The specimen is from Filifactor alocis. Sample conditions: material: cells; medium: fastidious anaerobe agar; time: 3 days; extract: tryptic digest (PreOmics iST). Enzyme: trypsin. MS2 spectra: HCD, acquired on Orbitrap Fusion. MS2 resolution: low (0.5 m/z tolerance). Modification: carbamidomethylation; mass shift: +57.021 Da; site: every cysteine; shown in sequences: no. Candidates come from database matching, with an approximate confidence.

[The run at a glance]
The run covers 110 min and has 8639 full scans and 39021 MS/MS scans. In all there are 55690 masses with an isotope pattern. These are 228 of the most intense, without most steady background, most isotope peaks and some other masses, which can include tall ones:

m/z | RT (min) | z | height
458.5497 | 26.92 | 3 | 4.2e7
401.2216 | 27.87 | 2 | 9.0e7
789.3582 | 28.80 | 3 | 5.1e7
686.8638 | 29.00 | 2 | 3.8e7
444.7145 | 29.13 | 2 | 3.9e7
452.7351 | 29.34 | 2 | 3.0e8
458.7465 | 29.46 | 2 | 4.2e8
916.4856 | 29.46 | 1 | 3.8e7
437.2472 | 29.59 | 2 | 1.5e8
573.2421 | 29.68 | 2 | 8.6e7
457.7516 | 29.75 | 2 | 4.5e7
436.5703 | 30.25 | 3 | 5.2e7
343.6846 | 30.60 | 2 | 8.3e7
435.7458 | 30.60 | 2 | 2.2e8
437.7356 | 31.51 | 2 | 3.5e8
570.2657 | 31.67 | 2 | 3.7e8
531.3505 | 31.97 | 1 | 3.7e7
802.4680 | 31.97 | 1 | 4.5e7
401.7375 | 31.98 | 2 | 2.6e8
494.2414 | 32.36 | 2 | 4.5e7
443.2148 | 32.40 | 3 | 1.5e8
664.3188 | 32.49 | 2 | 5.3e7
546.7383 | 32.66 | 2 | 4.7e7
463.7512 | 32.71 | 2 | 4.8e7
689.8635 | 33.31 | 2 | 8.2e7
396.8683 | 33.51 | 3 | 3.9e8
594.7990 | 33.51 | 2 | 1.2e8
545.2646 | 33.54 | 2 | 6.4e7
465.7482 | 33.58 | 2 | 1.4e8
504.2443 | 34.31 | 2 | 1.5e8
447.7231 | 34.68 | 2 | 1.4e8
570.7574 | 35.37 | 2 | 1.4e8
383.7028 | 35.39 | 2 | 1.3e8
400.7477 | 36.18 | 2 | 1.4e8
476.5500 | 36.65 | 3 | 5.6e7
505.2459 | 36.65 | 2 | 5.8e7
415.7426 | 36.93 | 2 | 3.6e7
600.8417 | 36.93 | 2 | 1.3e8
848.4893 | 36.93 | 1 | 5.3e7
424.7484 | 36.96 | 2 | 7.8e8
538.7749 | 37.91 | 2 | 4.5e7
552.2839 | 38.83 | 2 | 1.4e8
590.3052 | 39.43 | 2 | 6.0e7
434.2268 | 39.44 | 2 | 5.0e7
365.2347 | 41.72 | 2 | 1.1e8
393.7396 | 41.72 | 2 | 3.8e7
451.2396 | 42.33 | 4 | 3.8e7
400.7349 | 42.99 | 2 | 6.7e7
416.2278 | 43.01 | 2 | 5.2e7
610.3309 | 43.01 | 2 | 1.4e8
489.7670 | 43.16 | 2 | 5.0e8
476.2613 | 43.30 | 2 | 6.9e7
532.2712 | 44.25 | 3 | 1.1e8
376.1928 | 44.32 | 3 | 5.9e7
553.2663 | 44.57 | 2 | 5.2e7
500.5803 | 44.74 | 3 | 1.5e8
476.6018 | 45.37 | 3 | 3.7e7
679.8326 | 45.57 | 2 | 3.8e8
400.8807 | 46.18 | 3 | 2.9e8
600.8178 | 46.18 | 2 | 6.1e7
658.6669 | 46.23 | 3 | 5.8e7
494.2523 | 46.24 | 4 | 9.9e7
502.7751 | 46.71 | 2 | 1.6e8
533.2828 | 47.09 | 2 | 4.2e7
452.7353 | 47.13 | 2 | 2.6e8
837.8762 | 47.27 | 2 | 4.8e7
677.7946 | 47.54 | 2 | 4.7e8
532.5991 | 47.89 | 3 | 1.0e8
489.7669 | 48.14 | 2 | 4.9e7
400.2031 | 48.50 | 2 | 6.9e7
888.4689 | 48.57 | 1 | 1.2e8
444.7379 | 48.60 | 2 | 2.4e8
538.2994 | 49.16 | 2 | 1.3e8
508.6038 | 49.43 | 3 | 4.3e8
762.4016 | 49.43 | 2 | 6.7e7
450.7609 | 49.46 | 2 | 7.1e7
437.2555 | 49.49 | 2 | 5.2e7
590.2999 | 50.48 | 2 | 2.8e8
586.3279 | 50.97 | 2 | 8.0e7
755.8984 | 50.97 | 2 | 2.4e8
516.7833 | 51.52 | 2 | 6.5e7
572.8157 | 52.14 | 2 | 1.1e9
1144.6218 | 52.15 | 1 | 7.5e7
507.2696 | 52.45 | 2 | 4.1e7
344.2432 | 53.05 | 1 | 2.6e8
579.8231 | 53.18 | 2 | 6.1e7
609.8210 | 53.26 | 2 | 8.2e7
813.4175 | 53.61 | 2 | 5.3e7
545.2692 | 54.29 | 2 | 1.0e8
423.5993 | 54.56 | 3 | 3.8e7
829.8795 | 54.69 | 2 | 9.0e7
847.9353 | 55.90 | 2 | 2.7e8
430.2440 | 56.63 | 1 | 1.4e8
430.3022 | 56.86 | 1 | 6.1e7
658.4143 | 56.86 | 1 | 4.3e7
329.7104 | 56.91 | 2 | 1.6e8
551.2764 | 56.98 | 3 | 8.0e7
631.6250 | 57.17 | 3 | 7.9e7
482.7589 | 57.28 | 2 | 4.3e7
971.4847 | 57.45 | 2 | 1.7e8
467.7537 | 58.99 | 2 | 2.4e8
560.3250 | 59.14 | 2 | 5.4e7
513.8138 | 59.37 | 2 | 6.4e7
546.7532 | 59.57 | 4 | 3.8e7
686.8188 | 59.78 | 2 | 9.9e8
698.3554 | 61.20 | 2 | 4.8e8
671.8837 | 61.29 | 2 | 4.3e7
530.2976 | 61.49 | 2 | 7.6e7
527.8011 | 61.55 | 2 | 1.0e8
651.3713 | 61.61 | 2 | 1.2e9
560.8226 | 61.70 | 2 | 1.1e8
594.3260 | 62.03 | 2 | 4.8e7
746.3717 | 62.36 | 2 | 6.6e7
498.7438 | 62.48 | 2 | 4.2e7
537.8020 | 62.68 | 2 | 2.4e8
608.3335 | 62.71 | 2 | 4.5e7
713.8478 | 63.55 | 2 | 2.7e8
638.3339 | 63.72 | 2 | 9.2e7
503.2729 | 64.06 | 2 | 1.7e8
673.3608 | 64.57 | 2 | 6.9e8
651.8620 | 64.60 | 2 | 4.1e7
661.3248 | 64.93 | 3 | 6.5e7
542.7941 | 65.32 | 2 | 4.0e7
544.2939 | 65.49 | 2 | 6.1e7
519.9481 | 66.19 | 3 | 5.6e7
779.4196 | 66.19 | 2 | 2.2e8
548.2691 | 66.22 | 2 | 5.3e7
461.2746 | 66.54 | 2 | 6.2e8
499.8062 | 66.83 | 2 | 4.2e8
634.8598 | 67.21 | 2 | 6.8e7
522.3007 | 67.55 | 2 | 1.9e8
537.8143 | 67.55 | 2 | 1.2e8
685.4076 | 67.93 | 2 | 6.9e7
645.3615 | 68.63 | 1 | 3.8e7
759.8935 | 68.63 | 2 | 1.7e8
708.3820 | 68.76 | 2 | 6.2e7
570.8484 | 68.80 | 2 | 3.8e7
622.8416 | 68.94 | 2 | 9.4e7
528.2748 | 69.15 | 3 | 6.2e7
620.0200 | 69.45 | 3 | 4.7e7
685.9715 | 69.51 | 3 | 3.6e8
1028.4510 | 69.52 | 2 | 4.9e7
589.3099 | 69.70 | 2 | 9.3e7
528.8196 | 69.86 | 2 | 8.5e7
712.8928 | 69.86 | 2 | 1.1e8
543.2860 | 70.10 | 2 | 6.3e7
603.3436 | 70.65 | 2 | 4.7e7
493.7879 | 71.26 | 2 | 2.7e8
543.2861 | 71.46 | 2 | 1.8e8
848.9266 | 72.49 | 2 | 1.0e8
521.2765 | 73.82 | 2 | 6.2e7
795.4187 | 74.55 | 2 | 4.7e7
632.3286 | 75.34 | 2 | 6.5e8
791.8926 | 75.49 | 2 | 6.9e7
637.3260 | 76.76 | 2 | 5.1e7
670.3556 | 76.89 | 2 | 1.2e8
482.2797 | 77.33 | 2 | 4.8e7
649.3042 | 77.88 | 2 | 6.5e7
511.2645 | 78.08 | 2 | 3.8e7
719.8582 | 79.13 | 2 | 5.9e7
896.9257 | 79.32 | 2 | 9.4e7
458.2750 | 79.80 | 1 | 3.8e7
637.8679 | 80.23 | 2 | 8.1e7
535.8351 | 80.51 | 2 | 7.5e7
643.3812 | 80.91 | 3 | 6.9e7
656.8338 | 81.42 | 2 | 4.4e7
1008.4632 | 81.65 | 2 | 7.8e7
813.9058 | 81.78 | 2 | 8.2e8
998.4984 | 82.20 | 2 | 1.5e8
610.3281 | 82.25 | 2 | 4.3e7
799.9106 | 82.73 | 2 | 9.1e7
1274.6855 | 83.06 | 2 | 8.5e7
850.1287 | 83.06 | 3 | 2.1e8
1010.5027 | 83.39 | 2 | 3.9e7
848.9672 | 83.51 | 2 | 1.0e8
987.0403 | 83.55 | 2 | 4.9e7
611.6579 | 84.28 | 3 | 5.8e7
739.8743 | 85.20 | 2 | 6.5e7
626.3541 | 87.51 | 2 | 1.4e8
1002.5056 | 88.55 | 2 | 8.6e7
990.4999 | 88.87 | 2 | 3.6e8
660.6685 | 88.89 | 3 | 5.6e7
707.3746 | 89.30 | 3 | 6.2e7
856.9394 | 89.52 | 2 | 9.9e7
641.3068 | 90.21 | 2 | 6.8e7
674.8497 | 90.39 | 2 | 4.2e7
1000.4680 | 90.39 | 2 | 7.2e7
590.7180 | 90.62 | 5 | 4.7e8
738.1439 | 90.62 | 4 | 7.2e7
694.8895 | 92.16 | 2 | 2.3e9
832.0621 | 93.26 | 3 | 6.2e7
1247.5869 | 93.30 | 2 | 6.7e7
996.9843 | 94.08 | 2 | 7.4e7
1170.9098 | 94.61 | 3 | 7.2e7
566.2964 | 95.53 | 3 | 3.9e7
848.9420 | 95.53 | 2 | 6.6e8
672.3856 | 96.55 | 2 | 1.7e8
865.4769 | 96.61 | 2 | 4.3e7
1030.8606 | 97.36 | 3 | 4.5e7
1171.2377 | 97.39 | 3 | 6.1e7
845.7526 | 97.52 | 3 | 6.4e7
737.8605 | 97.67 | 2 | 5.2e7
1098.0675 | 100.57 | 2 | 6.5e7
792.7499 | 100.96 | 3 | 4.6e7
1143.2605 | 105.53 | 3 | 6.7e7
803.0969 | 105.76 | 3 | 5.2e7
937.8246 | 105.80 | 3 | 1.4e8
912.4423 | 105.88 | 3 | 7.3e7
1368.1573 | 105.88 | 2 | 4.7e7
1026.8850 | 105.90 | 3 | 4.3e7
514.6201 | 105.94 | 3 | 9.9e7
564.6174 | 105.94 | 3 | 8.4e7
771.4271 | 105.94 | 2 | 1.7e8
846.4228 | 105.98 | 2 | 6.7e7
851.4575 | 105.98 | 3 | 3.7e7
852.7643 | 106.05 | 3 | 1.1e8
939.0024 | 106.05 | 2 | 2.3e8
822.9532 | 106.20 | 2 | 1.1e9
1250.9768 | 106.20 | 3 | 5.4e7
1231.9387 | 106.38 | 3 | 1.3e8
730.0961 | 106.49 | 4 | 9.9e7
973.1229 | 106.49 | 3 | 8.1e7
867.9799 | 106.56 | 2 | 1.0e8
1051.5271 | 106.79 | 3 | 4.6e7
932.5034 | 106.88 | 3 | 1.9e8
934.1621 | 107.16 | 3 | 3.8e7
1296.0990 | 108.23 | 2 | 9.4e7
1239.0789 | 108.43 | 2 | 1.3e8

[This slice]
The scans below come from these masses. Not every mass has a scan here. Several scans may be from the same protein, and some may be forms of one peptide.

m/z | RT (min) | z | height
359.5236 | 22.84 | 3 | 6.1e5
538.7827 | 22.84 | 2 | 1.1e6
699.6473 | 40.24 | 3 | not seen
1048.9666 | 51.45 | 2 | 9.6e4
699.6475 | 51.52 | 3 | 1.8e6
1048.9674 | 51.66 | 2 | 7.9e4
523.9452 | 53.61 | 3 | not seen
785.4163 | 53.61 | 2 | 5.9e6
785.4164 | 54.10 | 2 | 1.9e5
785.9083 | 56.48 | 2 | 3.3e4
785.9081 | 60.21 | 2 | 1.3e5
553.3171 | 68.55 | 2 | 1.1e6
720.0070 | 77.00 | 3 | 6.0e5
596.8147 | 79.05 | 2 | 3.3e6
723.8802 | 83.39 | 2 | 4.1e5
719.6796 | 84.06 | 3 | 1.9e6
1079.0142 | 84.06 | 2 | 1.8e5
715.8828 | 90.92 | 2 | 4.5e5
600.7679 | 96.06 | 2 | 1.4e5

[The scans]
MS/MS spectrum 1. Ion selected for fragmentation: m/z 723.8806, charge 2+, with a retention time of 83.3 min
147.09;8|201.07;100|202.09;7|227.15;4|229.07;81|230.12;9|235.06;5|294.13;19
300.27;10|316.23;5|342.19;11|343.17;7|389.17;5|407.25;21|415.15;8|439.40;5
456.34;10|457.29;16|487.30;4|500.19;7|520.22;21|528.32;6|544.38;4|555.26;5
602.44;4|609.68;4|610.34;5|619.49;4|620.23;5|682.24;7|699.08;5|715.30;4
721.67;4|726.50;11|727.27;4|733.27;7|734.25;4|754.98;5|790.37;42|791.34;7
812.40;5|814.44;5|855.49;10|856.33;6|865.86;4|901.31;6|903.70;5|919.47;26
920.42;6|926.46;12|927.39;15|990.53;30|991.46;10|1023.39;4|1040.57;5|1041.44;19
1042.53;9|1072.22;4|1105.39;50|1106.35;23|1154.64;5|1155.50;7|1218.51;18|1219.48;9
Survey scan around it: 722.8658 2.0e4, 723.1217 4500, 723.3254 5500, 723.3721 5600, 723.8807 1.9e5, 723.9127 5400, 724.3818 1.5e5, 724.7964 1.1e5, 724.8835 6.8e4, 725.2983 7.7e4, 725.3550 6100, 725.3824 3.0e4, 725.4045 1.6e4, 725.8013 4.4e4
Assigned peaks:
147.09 y_1
294.13 y_2
407.25 y_3
520.22 y_4
619.49 y_5
790.37 y_7
919.47 y_8
990.53 y_9
1105.39 y_10
1218.51 y_11
229.07 b_2
342.19 b_3
457.29 b_4
528.32 b_5
927.39 b_9
1040.57 b_10
389.17 y_3-H2O
1023.39 b_10-NH3
201.07 a_2
500.19 a_5
791.34 y_7 isotope
920.42 y_8 isotope
991.46 y_9 isotope
1106.35 y_10 isotope
1219.48 y_11 isotope
Top hit: DILDAEGNVLLM[+15.9949]K
Confidence: 99%

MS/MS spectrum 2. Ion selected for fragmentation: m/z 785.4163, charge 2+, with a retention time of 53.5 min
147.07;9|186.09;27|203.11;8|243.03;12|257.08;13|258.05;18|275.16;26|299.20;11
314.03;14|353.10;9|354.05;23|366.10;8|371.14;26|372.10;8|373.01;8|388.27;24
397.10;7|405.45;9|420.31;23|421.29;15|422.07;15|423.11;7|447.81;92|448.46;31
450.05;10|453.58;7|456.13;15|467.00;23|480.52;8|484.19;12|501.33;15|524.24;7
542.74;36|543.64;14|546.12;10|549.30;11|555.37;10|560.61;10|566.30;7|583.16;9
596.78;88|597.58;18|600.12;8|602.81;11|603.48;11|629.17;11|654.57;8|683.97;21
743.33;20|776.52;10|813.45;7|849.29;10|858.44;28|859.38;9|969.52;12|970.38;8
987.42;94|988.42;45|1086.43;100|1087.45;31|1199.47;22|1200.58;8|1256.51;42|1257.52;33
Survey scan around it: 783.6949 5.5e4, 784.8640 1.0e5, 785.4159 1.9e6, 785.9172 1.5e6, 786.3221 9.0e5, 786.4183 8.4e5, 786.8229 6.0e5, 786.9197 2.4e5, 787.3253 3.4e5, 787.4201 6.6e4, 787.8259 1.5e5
Assigned peaks:
147.07 y_1
275.16 y_2
388.27 y_3
501.33 y_4
743.33 y_6
858.44 y_7
987.42 y_8
1086.43 y_9
1199.47 y_10
600.12 y_10++
1256.51 y_11
186.09 b_2
314.03 b_3
371.14 b_4
484.19 b_5
583.16 b_6
257.08 y_2-H2O
258.05 y_2-NH3
969.52 y_8-H2O
353.10 b_4-H2O
354.05 b_4-NH3
467.00 b_5-NH3
566.30 b_6-NH3
456.13 a_5
555.37 a_6
629.17 y_5 or y_11++
776.52 precursor-H2O++
372.10 b_4 isotope
859.38 y_7 isotope
970.38 y_8-H2O isotope
988.42 y_8 isotope
1087.45 y_9 isotope
1200.58 y_10 isotope
1257.52 y_11 isotope
Top hit: ANQGLVEDNQLIQK
Confidence: 99%

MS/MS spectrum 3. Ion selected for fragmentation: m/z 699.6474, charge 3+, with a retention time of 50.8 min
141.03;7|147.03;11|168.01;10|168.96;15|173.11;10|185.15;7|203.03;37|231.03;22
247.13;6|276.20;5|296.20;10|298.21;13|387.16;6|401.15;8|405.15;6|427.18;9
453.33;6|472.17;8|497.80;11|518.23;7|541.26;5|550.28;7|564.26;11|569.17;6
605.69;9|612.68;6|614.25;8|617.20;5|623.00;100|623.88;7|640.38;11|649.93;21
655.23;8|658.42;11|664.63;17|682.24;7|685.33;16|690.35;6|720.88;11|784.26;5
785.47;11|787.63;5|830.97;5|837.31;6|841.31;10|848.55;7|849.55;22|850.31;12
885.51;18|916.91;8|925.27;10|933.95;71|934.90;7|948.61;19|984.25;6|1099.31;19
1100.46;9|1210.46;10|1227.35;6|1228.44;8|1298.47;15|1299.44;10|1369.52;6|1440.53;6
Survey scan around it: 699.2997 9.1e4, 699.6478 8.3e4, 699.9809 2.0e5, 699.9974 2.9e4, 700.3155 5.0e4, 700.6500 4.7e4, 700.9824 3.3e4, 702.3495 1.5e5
Assigned peaks:
147.03 y_1
276.20 y_2
405.15 y_3
518.23 y_4
655.23 y_5
784.26 y_6
984.25 y_8
1099.31 y_9
550.28 y_9++
1227.35 y_10
614.25 y_10++
1298.47 y_11
649.93 y_11++
1369.52 y_12
685.33 y_12++
1440.53 y_13
720.88 y_13++
785.47 y_14++
849.55 y_15++
885.51 y_16++
933.95 y_17++
623.00 y_17+++
231.03 b_2
387.16 y_3-H2O
837.31 y_7-H2O
541.26 y_9-H2O++
1210.46 y_10-NH3
612.68 b_12-H2O++
203.03 a_2
605.69 y_10-NH3++ or y_10-H2O++
841.31 y_15-NH3++ or y_15-H2O++
1100.46 y_9 isotope
1299.44 y_11 isotope
Top hit: TEPAEEAAAQDEAEHIEEK
Confidence: 99%

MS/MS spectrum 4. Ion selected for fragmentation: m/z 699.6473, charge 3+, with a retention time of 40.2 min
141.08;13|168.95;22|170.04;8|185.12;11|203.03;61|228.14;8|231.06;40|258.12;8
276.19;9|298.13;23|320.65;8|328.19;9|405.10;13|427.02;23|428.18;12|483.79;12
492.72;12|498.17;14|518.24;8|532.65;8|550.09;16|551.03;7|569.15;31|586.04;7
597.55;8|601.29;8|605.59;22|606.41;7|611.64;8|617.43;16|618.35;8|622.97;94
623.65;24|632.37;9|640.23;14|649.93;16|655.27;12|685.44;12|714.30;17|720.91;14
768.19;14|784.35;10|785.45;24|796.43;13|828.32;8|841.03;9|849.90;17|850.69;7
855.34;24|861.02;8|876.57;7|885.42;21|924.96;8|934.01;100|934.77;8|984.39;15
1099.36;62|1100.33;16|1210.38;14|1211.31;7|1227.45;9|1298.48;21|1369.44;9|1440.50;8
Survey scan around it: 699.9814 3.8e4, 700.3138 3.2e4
The same precursor as scan 3, but 11 min earlier. The peaks in common include that scan's y_12++, y_13, y_13++, y_14++, y_15++, y_16++, y_17++ and y_17+++.
Assigned peaks:
276.19 y_2
405.10 y_3
518.24 y_4
655.27 y_5
784.35 y_6
855.34 y_7
984.39 y_8
492.72 y_8++
1099.36 y_9
550.09 y_9++
1227.45 y_10
1298.48 y_11
649.93 y_11++
1369.44 y_12
685.44 y_12++
1440.50 y_13
720.91 y_13++
785.45 y_14++
849.90 y_15++
885.42 y_16++
934.01 y_17++
622.97 y_17+++
231.06 b_2
258.12 y_2-H2O
841.03 y_15-H2O++
876.57 y_16-H2O++
924.96 y_17-H2O++
203.03 a_2
328.19 y_5++ or b_3
1100.33 y_9 isotope
Top hit: TEPAEEAAAQDEAEHIEEK
Confidence: 99%

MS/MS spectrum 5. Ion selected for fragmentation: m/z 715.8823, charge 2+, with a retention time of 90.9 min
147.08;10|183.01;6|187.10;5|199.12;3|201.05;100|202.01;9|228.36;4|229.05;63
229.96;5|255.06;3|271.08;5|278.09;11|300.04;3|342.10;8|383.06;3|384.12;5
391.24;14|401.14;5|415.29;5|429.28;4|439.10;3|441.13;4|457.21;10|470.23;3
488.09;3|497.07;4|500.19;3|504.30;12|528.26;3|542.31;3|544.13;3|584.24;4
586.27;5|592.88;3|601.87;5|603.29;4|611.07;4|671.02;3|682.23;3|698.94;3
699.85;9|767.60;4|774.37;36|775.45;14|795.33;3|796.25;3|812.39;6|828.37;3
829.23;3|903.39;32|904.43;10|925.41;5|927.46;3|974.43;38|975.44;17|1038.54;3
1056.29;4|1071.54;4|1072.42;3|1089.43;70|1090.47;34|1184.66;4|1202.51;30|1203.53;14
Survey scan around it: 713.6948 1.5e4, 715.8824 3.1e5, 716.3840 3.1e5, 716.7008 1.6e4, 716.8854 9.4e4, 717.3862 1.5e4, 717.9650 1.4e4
Against scan 1, the neutral mass is about 16.00 Da lighter. The peaks in common include scan 1's b_2, b_3, b_4, b_5, b_9 and y_1. Shifted by that mass: scan 1's y_2 to 278.09, y_3 to 391.24, y_4 to 504.30, y_5 to 603.29, y_7 to 774.37.
Assigned peaks:
147.08 y_1
278.09 y_2
391.24 y_3
504.30 y_4
603.29 y_5
774.37 y_7
903.39 y_8
974.43 y_9
1089.43 y_10
1202.51 y_11
601.87 y_11++
229.05 b_2
342.10 b_3
457.21 b_4
528.26 b_5
828.37 b_8
927.46 b_9
586.27 y_5-NH3
1071.54 y_10-H2O
1184.66 y_11-H2O
439.10 b_4-H2O
201.05 a_2
429.28 a_4
500.19 a_5
775.45 y_7 isotope
904.43 y_8 isotope
975.44 y_9 isotope
1090.47 y_10 isotope
1203.53 y_11 isotope
Top hit: DILDAEGNVLLMK
Confidence: 99%

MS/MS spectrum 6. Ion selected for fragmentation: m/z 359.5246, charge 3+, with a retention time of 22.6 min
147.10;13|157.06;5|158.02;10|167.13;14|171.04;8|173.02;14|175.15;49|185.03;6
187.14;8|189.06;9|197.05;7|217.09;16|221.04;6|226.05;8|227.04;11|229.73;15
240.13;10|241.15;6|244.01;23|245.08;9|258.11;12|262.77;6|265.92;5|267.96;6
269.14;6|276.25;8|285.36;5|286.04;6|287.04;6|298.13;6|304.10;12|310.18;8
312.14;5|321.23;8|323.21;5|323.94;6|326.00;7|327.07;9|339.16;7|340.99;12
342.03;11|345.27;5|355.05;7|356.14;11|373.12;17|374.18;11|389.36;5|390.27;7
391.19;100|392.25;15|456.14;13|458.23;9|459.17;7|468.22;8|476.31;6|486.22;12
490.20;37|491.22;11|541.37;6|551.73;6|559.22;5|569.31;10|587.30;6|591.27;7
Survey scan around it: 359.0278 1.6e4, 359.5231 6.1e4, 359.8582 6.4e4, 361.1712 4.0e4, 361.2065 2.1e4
Assigned peaks:
175.15 y_1
304.10 y_2
391.19 y_3
490.20 y_4
591.27 y_5
373.12 b_3
486.22 b_4
587.30 b_5
157.06 y_1-H2O
158.02 y_1-NH3
226.05 b_2-H2O
227.04 b_2-NH3
356.14 b_3-NH3
468.22 b_4-H2O
244.01 b_2 or b_4++
392.25 y_3 isotope
491.22 y_4 isotope
Top hit: KDEITVSER
Confidence: 99%

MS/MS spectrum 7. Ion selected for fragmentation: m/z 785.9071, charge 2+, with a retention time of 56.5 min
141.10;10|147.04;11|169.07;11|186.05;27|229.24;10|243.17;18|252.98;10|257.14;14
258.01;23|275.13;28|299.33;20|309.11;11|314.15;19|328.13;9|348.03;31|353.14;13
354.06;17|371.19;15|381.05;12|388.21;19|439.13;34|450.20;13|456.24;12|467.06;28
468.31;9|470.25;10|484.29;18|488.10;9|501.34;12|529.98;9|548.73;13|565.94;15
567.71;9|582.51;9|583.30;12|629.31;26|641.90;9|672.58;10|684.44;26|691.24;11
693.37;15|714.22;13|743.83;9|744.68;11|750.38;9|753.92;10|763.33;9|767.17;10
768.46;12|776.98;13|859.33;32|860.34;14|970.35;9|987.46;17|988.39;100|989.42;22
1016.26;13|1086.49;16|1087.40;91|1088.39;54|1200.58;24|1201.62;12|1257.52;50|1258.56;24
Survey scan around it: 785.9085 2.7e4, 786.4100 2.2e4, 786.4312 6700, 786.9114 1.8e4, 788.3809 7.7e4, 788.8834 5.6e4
Compared with scan 2, this peptide measures about 0.98 Da heavier. Recurring here: that scan's b_2, b_3, b_6, y_1, y_2, y_3 and y_4.
Assigned peaks:
147.04 y_1
275.13 y_2
388.21 y_3
501.34 y_4
629.31 y_5
859.33 y_7
988.39 y_8
1087.40 y_9
1200.58 y_10
1257.52 y_11
693.37 y_12++
750.38 y_13++
186.05 b_2
314.15 b_3
583.30 b_6
257.14 y_2-H2O
169.07 b_2-NH3
353.14 b_4-H2O
354.06 b_4-NH3
456.24 a_5
371.19 b_4 or y_3-NH3
484.29 y_4-NH3 or b_5
776.98 precursor-H2O++
860.34 y_7 isotope
989.42 y_8 isotope
1088.39 y_9 isotope
1201.62 y_10 isotope
1258.56 y_11 isotope
Top hit: ANQGLVEDN[+0.9840]QLIQK
Confidence: 85%
Lower-ranked matches: ANQGLVEDNQ[+0.9840]LIQK, probability 10%
The fragments leave the site open.

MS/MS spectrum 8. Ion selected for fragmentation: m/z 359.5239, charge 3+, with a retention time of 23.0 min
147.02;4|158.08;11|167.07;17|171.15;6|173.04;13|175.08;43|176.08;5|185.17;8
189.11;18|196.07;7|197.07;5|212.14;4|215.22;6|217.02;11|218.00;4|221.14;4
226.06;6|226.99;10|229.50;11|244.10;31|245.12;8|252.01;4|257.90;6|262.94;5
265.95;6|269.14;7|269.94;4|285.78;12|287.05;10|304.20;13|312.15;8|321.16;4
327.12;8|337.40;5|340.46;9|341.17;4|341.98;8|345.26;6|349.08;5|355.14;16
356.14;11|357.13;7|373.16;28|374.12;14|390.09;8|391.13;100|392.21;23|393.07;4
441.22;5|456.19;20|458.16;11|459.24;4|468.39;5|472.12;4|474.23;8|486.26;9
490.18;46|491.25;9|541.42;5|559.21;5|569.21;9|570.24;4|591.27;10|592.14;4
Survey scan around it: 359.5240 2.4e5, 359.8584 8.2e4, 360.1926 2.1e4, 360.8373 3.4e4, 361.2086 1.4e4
Same precursor as scan 6 and at about the same time. The peaks in common include scan 6's b_3, b_4, y_1, y_2, y_3, y_4 and y_5.
Assigned peaks:
175.08 y_1
304.20 y_2
391.13 y_3
490.18 y_4
591.27 y_5
244.10 b_2
373.16 b_3
486.26 b_4
158.08 y_1-NH3
226.06 b_2-H2O
355.14 b_3-H2O
392.21 y_3 isotope
491.25 y_4 isotope
592.14 y_5 isotope
Top hit: KDEITVSER
Confidence: 99%

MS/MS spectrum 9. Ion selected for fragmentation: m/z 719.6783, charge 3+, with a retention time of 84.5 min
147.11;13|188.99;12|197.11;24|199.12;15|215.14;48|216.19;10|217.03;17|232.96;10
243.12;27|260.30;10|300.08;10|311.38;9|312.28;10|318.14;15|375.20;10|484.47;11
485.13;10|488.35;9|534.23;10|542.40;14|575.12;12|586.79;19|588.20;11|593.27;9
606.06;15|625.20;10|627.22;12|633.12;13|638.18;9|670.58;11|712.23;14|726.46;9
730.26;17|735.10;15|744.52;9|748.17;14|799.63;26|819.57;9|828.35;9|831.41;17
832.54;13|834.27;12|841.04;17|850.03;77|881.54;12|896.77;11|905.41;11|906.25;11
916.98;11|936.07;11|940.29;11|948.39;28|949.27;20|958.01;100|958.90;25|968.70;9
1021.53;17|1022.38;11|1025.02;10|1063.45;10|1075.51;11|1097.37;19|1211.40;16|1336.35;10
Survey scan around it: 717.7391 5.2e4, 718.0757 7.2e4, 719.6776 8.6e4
Assigned peaks:
147.11 y_1
260.30 y_2
488.35 y_4
730.26 y_6
831.41 y_7
1097.37 y_9
606.06 y_10++
670.58 y_11++
735.10 y_12++
799.63 y_13++
850.03 y_14++
958.01 y_16++
712.23 y_6-H2O
215.14 a_2
243.12 b_2 or y_2-NH3
Top hit: ELSETEEEIEHTLENNLK
Confidence: 99%

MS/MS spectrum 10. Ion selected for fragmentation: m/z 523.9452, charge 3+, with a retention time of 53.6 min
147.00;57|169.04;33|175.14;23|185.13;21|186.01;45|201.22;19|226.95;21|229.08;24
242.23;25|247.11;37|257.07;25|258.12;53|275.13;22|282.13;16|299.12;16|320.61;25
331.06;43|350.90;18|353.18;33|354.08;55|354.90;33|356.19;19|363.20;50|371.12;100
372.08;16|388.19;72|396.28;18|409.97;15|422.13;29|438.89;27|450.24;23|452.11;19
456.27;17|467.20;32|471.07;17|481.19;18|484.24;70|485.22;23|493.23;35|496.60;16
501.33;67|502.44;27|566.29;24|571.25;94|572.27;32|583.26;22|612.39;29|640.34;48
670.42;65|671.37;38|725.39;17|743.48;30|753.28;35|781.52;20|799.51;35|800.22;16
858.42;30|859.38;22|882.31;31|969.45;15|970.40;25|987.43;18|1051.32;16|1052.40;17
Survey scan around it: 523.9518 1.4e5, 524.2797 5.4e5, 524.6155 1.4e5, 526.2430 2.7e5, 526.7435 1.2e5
The same neutral mass as scan 2, at another charge and at about the same time. Shared peaks include scan 2's b_6, y_1, y_2, y_3, y_4, y_6, y_7 and y_8.
Assigned peaks:
147.00 y_1
275.13 y_2
388.19 y_3
501.33 y_4
743.48 y_6
858.42 y_7
987.43 y_8
186.01 b_2
371.12 b_4
484.24 b_5
583.26 b_6
471.07 b_9++
725.39 y_6-H2O
969.45 y_8-H2O
970.40 y_8-NH3
169.04 b_2-NH3
354.08 b_4-NH3
467.20 b_5-NH3
566.29 b_6-NH3
372.08 b_4 isotope
485.22 b_5 isotope
502.44 y_4 isotope
Top hit: ANQGLVEDNQLIQK
Confidence: 99%

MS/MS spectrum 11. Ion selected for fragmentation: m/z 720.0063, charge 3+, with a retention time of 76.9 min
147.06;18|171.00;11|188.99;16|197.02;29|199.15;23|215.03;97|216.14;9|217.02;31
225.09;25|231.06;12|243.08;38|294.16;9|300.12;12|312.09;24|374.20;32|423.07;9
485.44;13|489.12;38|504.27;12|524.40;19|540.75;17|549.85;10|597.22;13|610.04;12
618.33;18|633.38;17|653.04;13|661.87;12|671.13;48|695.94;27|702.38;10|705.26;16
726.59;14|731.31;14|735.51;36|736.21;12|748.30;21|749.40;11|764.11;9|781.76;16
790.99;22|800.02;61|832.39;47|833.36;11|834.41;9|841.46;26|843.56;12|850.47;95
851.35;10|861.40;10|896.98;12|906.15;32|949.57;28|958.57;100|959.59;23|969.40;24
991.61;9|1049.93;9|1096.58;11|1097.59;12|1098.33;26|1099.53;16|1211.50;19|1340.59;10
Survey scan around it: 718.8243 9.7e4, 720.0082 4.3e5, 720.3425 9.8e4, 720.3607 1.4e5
Compared with scan 9, this peptide measures about 0.98 Da heavier. The peaks in common include scan 9's y_1, y_12++, y_13++ and y_14++.
Assigned peaks:
147.06 y_1
374.20 y_3
489.12 y_4
618.33 y_5
731.31 y_6
832.39 y_7
969.40 y_8
1098.33 y_9
549.85 y_9++
1211.50 y_10
1340.59 y_11
735.51 y_12++
800.02 y_13++
850.47 y_14++
958.57 y_16++
243.08 b_2
540.75 y_9-H2O++
597.22 y_10-H2O++
661.87 y_11-H2O++
790.99 y_13-H2O++
841.46 y_14-H2O++
225.09 b_2-H2O
312.09 b_3-H2O
705.26 b_12-H2O++
215.03 a_2
671.13 y_11++ or b_6-H2O
833.36 y_7 isotope
Top hit: ELSETEEEIEHTLEN[+0.9840]NLK
Confidence: 95%
Lower-ranked matches: ELSETEEEIEHTLENN[+0.9840]LK, probability 5%
The fragments leave the site open.

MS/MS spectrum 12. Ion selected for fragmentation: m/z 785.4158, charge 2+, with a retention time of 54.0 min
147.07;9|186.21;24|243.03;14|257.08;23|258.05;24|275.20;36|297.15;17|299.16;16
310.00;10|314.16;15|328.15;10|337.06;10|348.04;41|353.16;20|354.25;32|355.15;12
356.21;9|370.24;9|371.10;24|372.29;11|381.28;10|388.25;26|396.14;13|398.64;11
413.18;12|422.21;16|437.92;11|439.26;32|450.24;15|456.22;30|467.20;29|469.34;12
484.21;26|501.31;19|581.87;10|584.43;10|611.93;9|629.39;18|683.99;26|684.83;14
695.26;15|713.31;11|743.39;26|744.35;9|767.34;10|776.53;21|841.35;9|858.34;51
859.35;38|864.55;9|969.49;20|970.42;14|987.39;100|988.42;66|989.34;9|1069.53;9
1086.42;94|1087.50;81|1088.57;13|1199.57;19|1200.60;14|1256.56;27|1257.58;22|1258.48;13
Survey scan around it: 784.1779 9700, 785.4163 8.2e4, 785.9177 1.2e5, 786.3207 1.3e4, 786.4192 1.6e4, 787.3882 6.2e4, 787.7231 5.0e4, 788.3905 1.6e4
Same precursor as scan 2 and at about the same time. Shared peaks include scan 2's y_3, y_4, y_6, y_7, y_8, y_9, y_10 and y_11.
Assigned peaks:
147.07 y_1
275.20 y_2
388.25 y_3
501.31 y_4
629.39 y_5
743.39 y_6
858.34 y_7
987.39 y_8
1086.42 y_9
1199.57 y_10
1256.56 y_11
186.21 b_2
314.16 b_3
371.10 b_4
484.21 b_5
1069.53 b_10
257.08 y_2-H2O
258.05 y_2-NH3
370.24 y_3-H2O
841.35 y_7-NH3
969.49 y_8-H2O
297.15 b_3-NH3
353.16 b_4-H2O
467.20 b_5-NH3
695.26 b_7-NH3
456.22 a_5
776.53 precursor-H2O++
744.35 y_6 isotope
970.42 y_8-H2O isotope
988.42 y_8 isotope
1087.50 y_9 isotope
1200.60 y_10 isotope
1257.58 y_11 isotope
Top hit: ANQGLVEDNQLIQK
Confidence: 99%

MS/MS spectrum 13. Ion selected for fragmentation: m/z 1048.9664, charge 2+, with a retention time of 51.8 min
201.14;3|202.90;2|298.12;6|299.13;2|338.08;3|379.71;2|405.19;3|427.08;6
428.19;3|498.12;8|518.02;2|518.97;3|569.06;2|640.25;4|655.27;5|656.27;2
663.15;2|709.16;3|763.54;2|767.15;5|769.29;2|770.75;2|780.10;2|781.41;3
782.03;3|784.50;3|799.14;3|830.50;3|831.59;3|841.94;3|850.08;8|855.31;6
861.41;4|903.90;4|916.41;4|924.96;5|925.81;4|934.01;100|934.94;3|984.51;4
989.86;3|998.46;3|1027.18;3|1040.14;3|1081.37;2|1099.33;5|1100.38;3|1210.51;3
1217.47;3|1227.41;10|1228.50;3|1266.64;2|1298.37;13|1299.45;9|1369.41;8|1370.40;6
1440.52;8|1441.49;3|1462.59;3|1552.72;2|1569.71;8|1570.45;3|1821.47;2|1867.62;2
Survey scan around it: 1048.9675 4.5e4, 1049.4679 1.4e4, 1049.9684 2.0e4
The same neutral mass as scan 4, in a different charge state, but 12 min later. The peaks in common include that scan's y_8, y_9, y_10, y_11, y_12, y_13, y_15++ and y_17++.
Assigned peaks:
405.19 y_3
518.02 y_4
655.27 y_5
855.31 y_7
984.51 y_8
1099.33 y_9
1227.41 y_10
1298.37 y_11
1369.41 y_12
1440.52 y_13
1569.71 y_14
850.08 y_15++
934.01 y_17++
799.14 b_8
1821.47 b_17
767.15 y_6-NH3
1081.37 y_9-H2O
1210.51 y_10-NH3
202.90 a_2
656.27 y_5 isotope
1100.38 y_9 isotope
1228.50 y_10 isotope
1299.45 y_11 isotope
1370.40 y_12 isotope
1441.49 y_13 isotope
Top hit: TEPAEEAAAQDEAEHIEEK
Confidence: 99%

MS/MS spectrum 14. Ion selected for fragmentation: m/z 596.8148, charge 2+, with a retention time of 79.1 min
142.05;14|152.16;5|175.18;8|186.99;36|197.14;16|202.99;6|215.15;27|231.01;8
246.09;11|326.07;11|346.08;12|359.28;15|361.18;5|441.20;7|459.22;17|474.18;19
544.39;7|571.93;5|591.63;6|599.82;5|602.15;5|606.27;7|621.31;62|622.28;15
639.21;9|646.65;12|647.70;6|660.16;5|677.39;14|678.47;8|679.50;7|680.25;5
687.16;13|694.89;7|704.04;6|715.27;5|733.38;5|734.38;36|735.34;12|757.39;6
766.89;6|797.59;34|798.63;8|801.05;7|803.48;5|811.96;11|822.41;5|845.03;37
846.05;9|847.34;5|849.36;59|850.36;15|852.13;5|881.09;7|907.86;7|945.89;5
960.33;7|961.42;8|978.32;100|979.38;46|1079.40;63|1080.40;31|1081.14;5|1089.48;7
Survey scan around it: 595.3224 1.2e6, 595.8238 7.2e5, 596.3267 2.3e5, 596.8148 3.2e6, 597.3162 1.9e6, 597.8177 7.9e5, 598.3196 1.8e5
Assigned peaks:
175.18 y_1
246.09 y_2
359.28 y_3
474.18 y_4
621.31 y_5
734.38 y_6
849.36 y_7
978.32 y_8
1079.40 y_9
215.15 b_2
459.22 b_4
961.42 y_8-NH3
197.14 b_2-H2O
326.07 b_3-H2O
441.20 b_4-H2O
186.99 a_2
622.28 y_5 isotope
735.34 y_6 isotope
850.36 y_7 isotope
979.38 y_8 isotope
1080.40 y_9 isotope
Top hit: ITEDIFDIAR
Confidence: 99%

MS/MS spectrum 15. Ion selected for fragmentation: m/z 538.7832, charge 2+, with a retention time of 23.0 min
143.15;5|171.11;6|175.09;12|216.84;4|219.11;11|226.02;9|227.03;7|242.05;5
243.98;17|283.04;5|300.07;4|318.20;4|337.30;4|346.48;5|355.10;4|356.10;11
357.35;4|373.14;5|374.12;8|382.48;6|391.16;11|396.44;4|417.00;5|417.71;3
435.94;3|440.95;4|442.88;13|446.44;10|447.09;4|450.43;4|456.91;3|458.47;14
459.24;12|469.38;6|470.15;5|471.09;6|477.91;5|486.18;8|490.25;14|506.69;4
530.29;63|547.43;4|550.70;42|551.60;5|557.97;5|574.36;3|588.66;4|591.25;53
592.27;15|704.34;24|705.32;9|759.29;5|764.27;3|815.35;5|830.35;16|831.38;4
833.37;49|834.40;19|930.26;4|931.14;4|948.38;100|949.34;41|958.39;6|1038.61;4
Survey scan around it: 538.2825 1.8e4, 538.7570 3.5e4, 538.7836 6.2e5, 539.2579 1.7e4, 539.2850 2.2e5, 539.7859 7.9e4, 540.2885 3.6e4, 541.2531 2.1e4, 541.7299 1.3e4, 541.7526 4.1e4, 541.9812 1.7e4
The same neutral mass as scan 6, in a different charge state and at about the same time. Recurring here: that scan's b_4, y_1, y_3, y_4 and y_5.
Assigned peaks:
175.09 y_1
391.16 y_3
490.25 y_4
591.25 y_5
704.34 y_6
833.37 y_7
948.38 y_8
243.98 b_2
486.18 b_4
374.12 y_3-NH3
815.35 y_7-H2O
226.02 b_2-H2O
355.10 b_3-H2O
356.10 b_3-NH3
592.27 y_5 isotope
705.32 y_6 isotope
834.40 y_7 isotope
949.34 y_8 isotope
Top hit: KDEITVSER
Confidence: 99%

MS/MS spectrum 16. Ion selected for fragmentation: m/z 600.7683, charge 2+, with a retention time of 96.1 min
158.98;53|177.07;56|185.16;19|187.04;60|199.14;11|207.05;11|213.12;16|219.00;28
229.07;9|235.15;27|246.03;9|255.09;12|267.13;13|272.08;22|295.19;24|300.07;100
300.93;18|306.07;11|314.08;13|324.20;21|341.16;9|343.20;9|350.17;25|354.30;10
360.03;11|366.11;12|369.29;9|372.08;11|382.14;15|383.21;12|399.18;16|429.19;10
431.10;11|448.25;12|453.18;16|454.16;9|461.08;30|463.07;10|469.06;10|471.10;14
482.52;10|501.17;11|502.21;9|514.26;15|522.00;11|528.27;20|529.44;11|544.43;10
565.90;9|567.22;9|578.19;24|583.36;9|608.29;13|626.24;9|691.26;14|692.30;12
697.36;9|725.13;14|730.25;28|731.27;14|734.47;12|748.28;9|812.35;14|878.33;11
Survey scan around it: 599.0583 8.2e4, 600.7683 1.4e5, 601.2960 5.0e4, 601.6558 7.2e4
Assigned peaks:
177.07 y_2
324.20 y_3
471.10 y_4
187.04 b_2
300.07 b_3
399.18 b_4
528.27 b_5
730.25 b_7
306.07 y_3-H2O
453.18 y_4-H2O
158.98 a_2
272.08 a_3
731.27 b_7 isotope
Top hit: DAIVEMAM[+15.9949]FSA
Confidence: 98%

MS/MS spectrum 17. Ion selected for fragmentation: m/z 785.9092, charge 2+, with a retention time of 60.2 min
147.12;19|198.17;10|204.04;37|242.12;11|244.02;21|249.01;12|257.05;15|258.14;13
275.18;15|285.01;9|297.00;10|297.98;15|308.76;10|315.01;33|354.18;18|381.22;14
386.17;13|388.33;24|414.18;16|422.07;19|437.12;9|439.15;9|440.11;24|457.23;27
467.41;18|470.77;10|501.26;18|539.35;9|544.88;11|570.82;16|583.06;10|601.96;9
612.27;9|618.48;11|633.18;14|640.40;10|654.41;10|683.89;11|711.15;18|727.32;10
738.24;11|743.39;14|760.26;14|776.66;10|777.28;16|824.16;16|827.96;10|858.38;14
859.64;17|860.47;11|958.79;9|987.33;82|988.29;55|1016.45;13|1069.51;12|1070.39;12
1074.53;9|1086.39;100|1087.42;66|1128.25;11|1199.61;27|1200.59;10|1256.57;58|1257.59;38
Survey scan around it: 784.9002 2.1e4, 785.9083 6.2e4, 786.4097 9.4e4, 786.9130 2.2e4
Same precursor as scan 7, but 4 min later. A modification may sit on another residue here, which would move the fragments between the two sites. Recurring here: that scan's y_1, y_2, y_3 and y_4.
Assigned peaks:
147.12 y_1
275.18 y_2
388.33 y_3
501.26 y_4
743.39 y_6
858.38 y_7
987.33 y_8
1086.39 y_9
1199.61 y_10
1256.57 y_11
315.01 b_3
257.05 y_2-H2O
612.27 y_5-NH3
1069.51 y_9-NH3
297.00 b_3-H2O
297.98 b_3-NH3
354.18 b_4-H2O
457.23 a_5
988.29 y_8 isotope
1087.42 y_9 isotope
1200.59 y_10 isotope
1257.59 y_11 isotope
Top hit: AN[+0.9840]QGLVEDNQLIQK
Confidence: 90%

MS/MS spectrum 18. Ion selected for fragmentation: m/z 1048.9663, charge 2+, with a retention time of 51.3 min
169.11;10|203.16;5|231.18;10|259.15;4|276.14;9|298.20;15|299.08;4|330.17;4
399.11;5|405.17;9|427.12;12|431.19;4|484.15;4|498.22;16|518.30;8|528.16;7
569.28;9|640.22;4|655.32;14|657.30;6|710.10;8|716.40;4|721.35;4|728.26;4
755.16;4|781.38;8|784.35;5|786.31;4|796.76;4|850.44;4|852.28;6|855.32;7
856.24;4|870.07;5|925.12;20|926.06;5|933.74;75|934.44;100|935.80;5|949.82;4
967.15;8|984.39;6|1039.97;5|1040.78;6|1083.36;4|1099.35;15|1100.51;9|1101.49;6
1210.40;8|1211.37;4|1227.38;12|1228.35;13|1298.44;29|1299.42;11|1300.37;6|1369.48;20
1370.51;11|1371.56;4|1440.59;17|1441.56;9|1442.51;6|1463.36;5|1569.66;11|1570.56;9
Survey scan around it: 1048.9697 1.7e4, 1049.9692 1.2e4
The same precursor as scan 13 and at about the same time. Shared peaks include scan 13's y_8, y_9, y_10, y_11, y_12, y_13, y_14 and y_17++.
Assigned peaks:
276.14 y_2
405.17 y_3
518.30 y_4
655.32 y_5
784.35 y_6
855.32 y_7
984.39 y_8
1099.35 y_9
1227.38 y_10
1298.44 y_11
1369.48 y_12
1440.59 y_13
1569.66 y_14
933.74 y_17++
231.18 b_2
399.11 b_4
528.16 b_5
657.30 b_6
728.26 b_7
259.15 y_2-NH3
1210.40 y_10-NH3
925.12 y_17-H2O++
710.10 b_7-H2O
781.38 b_8-H2O
852.28 b_9-H2O
203.16 a_2
1039.97 precursor-H2O++
856.24 y_7 isotope
1100.51 y_9 isotope
1211.37 y_10-NH3 isotope
1299.42 y_11 isotope
1370.51 y_12 isotope
1441.56 y_13 isotope
1570.56 y_14 isotope
Top hit: TEPAEEAAAQDEAEHIEEK
Confidence: 99%

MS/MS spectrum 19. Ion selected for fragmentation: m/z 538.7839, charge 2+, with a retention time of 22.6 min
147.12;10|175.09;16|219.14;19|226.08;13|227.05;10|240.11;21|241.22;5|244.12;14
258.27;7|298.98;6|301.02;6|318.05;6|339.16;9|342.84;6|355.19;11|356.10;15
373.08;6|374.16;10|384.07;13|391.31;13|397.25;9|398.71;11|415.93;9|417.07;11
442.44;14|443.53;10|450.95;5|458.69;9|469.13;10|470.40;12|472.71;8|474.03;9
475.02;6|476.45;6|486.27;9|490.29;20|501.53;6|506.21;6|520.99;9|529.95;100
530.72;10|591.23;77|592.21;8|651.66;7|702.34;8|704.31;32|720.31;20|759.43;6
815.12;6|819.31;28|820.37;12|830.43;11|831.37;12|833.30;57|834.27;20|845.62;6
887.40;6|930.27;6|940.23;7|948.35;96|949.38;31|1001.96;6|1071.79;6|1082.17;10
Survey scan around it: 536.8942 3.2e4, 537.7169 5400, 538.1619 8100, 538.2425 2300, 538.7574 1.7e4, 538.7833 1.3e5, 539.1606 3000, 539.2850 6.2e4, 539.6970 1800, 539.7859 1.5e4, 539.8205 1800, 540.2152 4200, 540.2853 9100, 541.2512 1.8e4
The same neutral mass as scan 6, at another charge and at about the same time. Recurring here: scan 6's b_4, y_1, y_3, y_4 and y_5.
Assigned peaks:
175.09 y_1
391.31 y_3
490.29 y_4
591.23 y_5
704.31 y_6
833.30 y_7
948.35 y_8
244.12 b_2
486.27 b_4
374.16 y_3-NH3
930.27 y_8-H2O
226.08 b_2-H2O
355.19 b_3-H2O
356.10 b_3-NH3
469.13 b_4-NH3
529.95 precursor-H2O++
592.21 y_5 isotope
834.27 y_7 isotope
949.38 y_8 isotope
Top hit: KDEITVSER
Confidence: 99%

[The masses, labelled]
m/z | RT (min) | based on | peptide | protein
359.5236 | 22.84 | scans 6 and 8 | KDEITVSER | PRC-barrel domain-containing protein (D6GS56)
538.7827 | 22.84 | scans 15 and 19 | KDEITVSER | PRC-barrel domain-containing protein (D6GS56)
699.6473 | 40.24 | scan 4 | TEPAEEAAAQDEAEHIEEK | PRC-barrel domain-containing protein (D6GS56)
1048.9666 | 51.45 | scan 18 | TEPAEEAAAQDEAEHIEEK | PRC-barrel domain-containing protein (D6GS56)
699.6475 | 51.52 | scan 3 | TEPAEEAAAQDEAEHIEEK | PRC-barrel domain-containing protein (D6GS56)
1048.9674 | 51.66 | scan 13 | TEPAEEAAAQDEAEHIEEK | PRC-barrel domain-containing protein (D6GS56)
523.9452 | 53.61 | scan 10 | ANQGLVEDNQLIQK | PRC-barrel domain-containing protein (D6GS56)
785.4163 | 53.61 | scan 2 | ANQGLVEDNQLIQK | PRC-barrel domain-containing protein (D6GS56)
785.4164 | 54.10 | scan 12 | ANQGLVEDNQLIQK | PRC-barrel domain-containing protein (D6GS56)
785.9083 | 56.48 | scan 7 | ANQGLVEDN[+0.9840]QLIQK (site uncertain) | PRC-barrel domain-containing protein (D6GS56)
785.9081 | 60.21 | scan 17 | AN[+0.9840]QGLVEDNQLIQK | PRC-barrel domain-containing protein (D6GS56)
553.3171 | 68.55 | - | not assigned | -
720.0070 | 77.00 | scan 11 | ELSETEEEIEHTLEN[+0.9840]NLK (site uncertain) | PRC-barrel domain-containing protein (D6GS56)
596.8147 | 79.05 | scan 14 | ITEDIFDIAR | PRC-barrel domain-containing protein (D6GS56)
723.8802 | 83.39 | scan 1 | DILDAEGNVLLM[+15.9949]K | PRC-barrel domain-containing protein (D6GS56)
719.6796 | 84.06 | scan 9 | ELSETEEEIEHTLENNLK | PRC-barrel domain-containing protein (D6GS56)
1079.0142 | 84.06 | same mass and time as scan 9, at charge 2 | ELSETEEEIEHTLENNLK | PRC-barrel domain-containing protein (D6GS56)
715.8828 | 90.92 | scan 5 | DILDAEGNVLLMK | PRC-barrel domain-containing protein (D6GS56)
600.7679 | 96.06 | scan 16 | DAIVEMAM[+15.9949]FSA | PRC-barrel domain-containing protein (D6GS56)

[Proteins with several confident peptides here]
- Scans 1, 2, 3, 4, 5, 6, 7, 8, 9, 10, 11, 12, 13, 14, 15, 16, 17, 18 and 19: 7 peptides of PRC-barrel domain-containing protein (HMPREF0389_00412, D6GS56). These scans cover residues 239-256, 301-328, 334-347, 364-376, 380-389 and 394-404 of its 404 residues.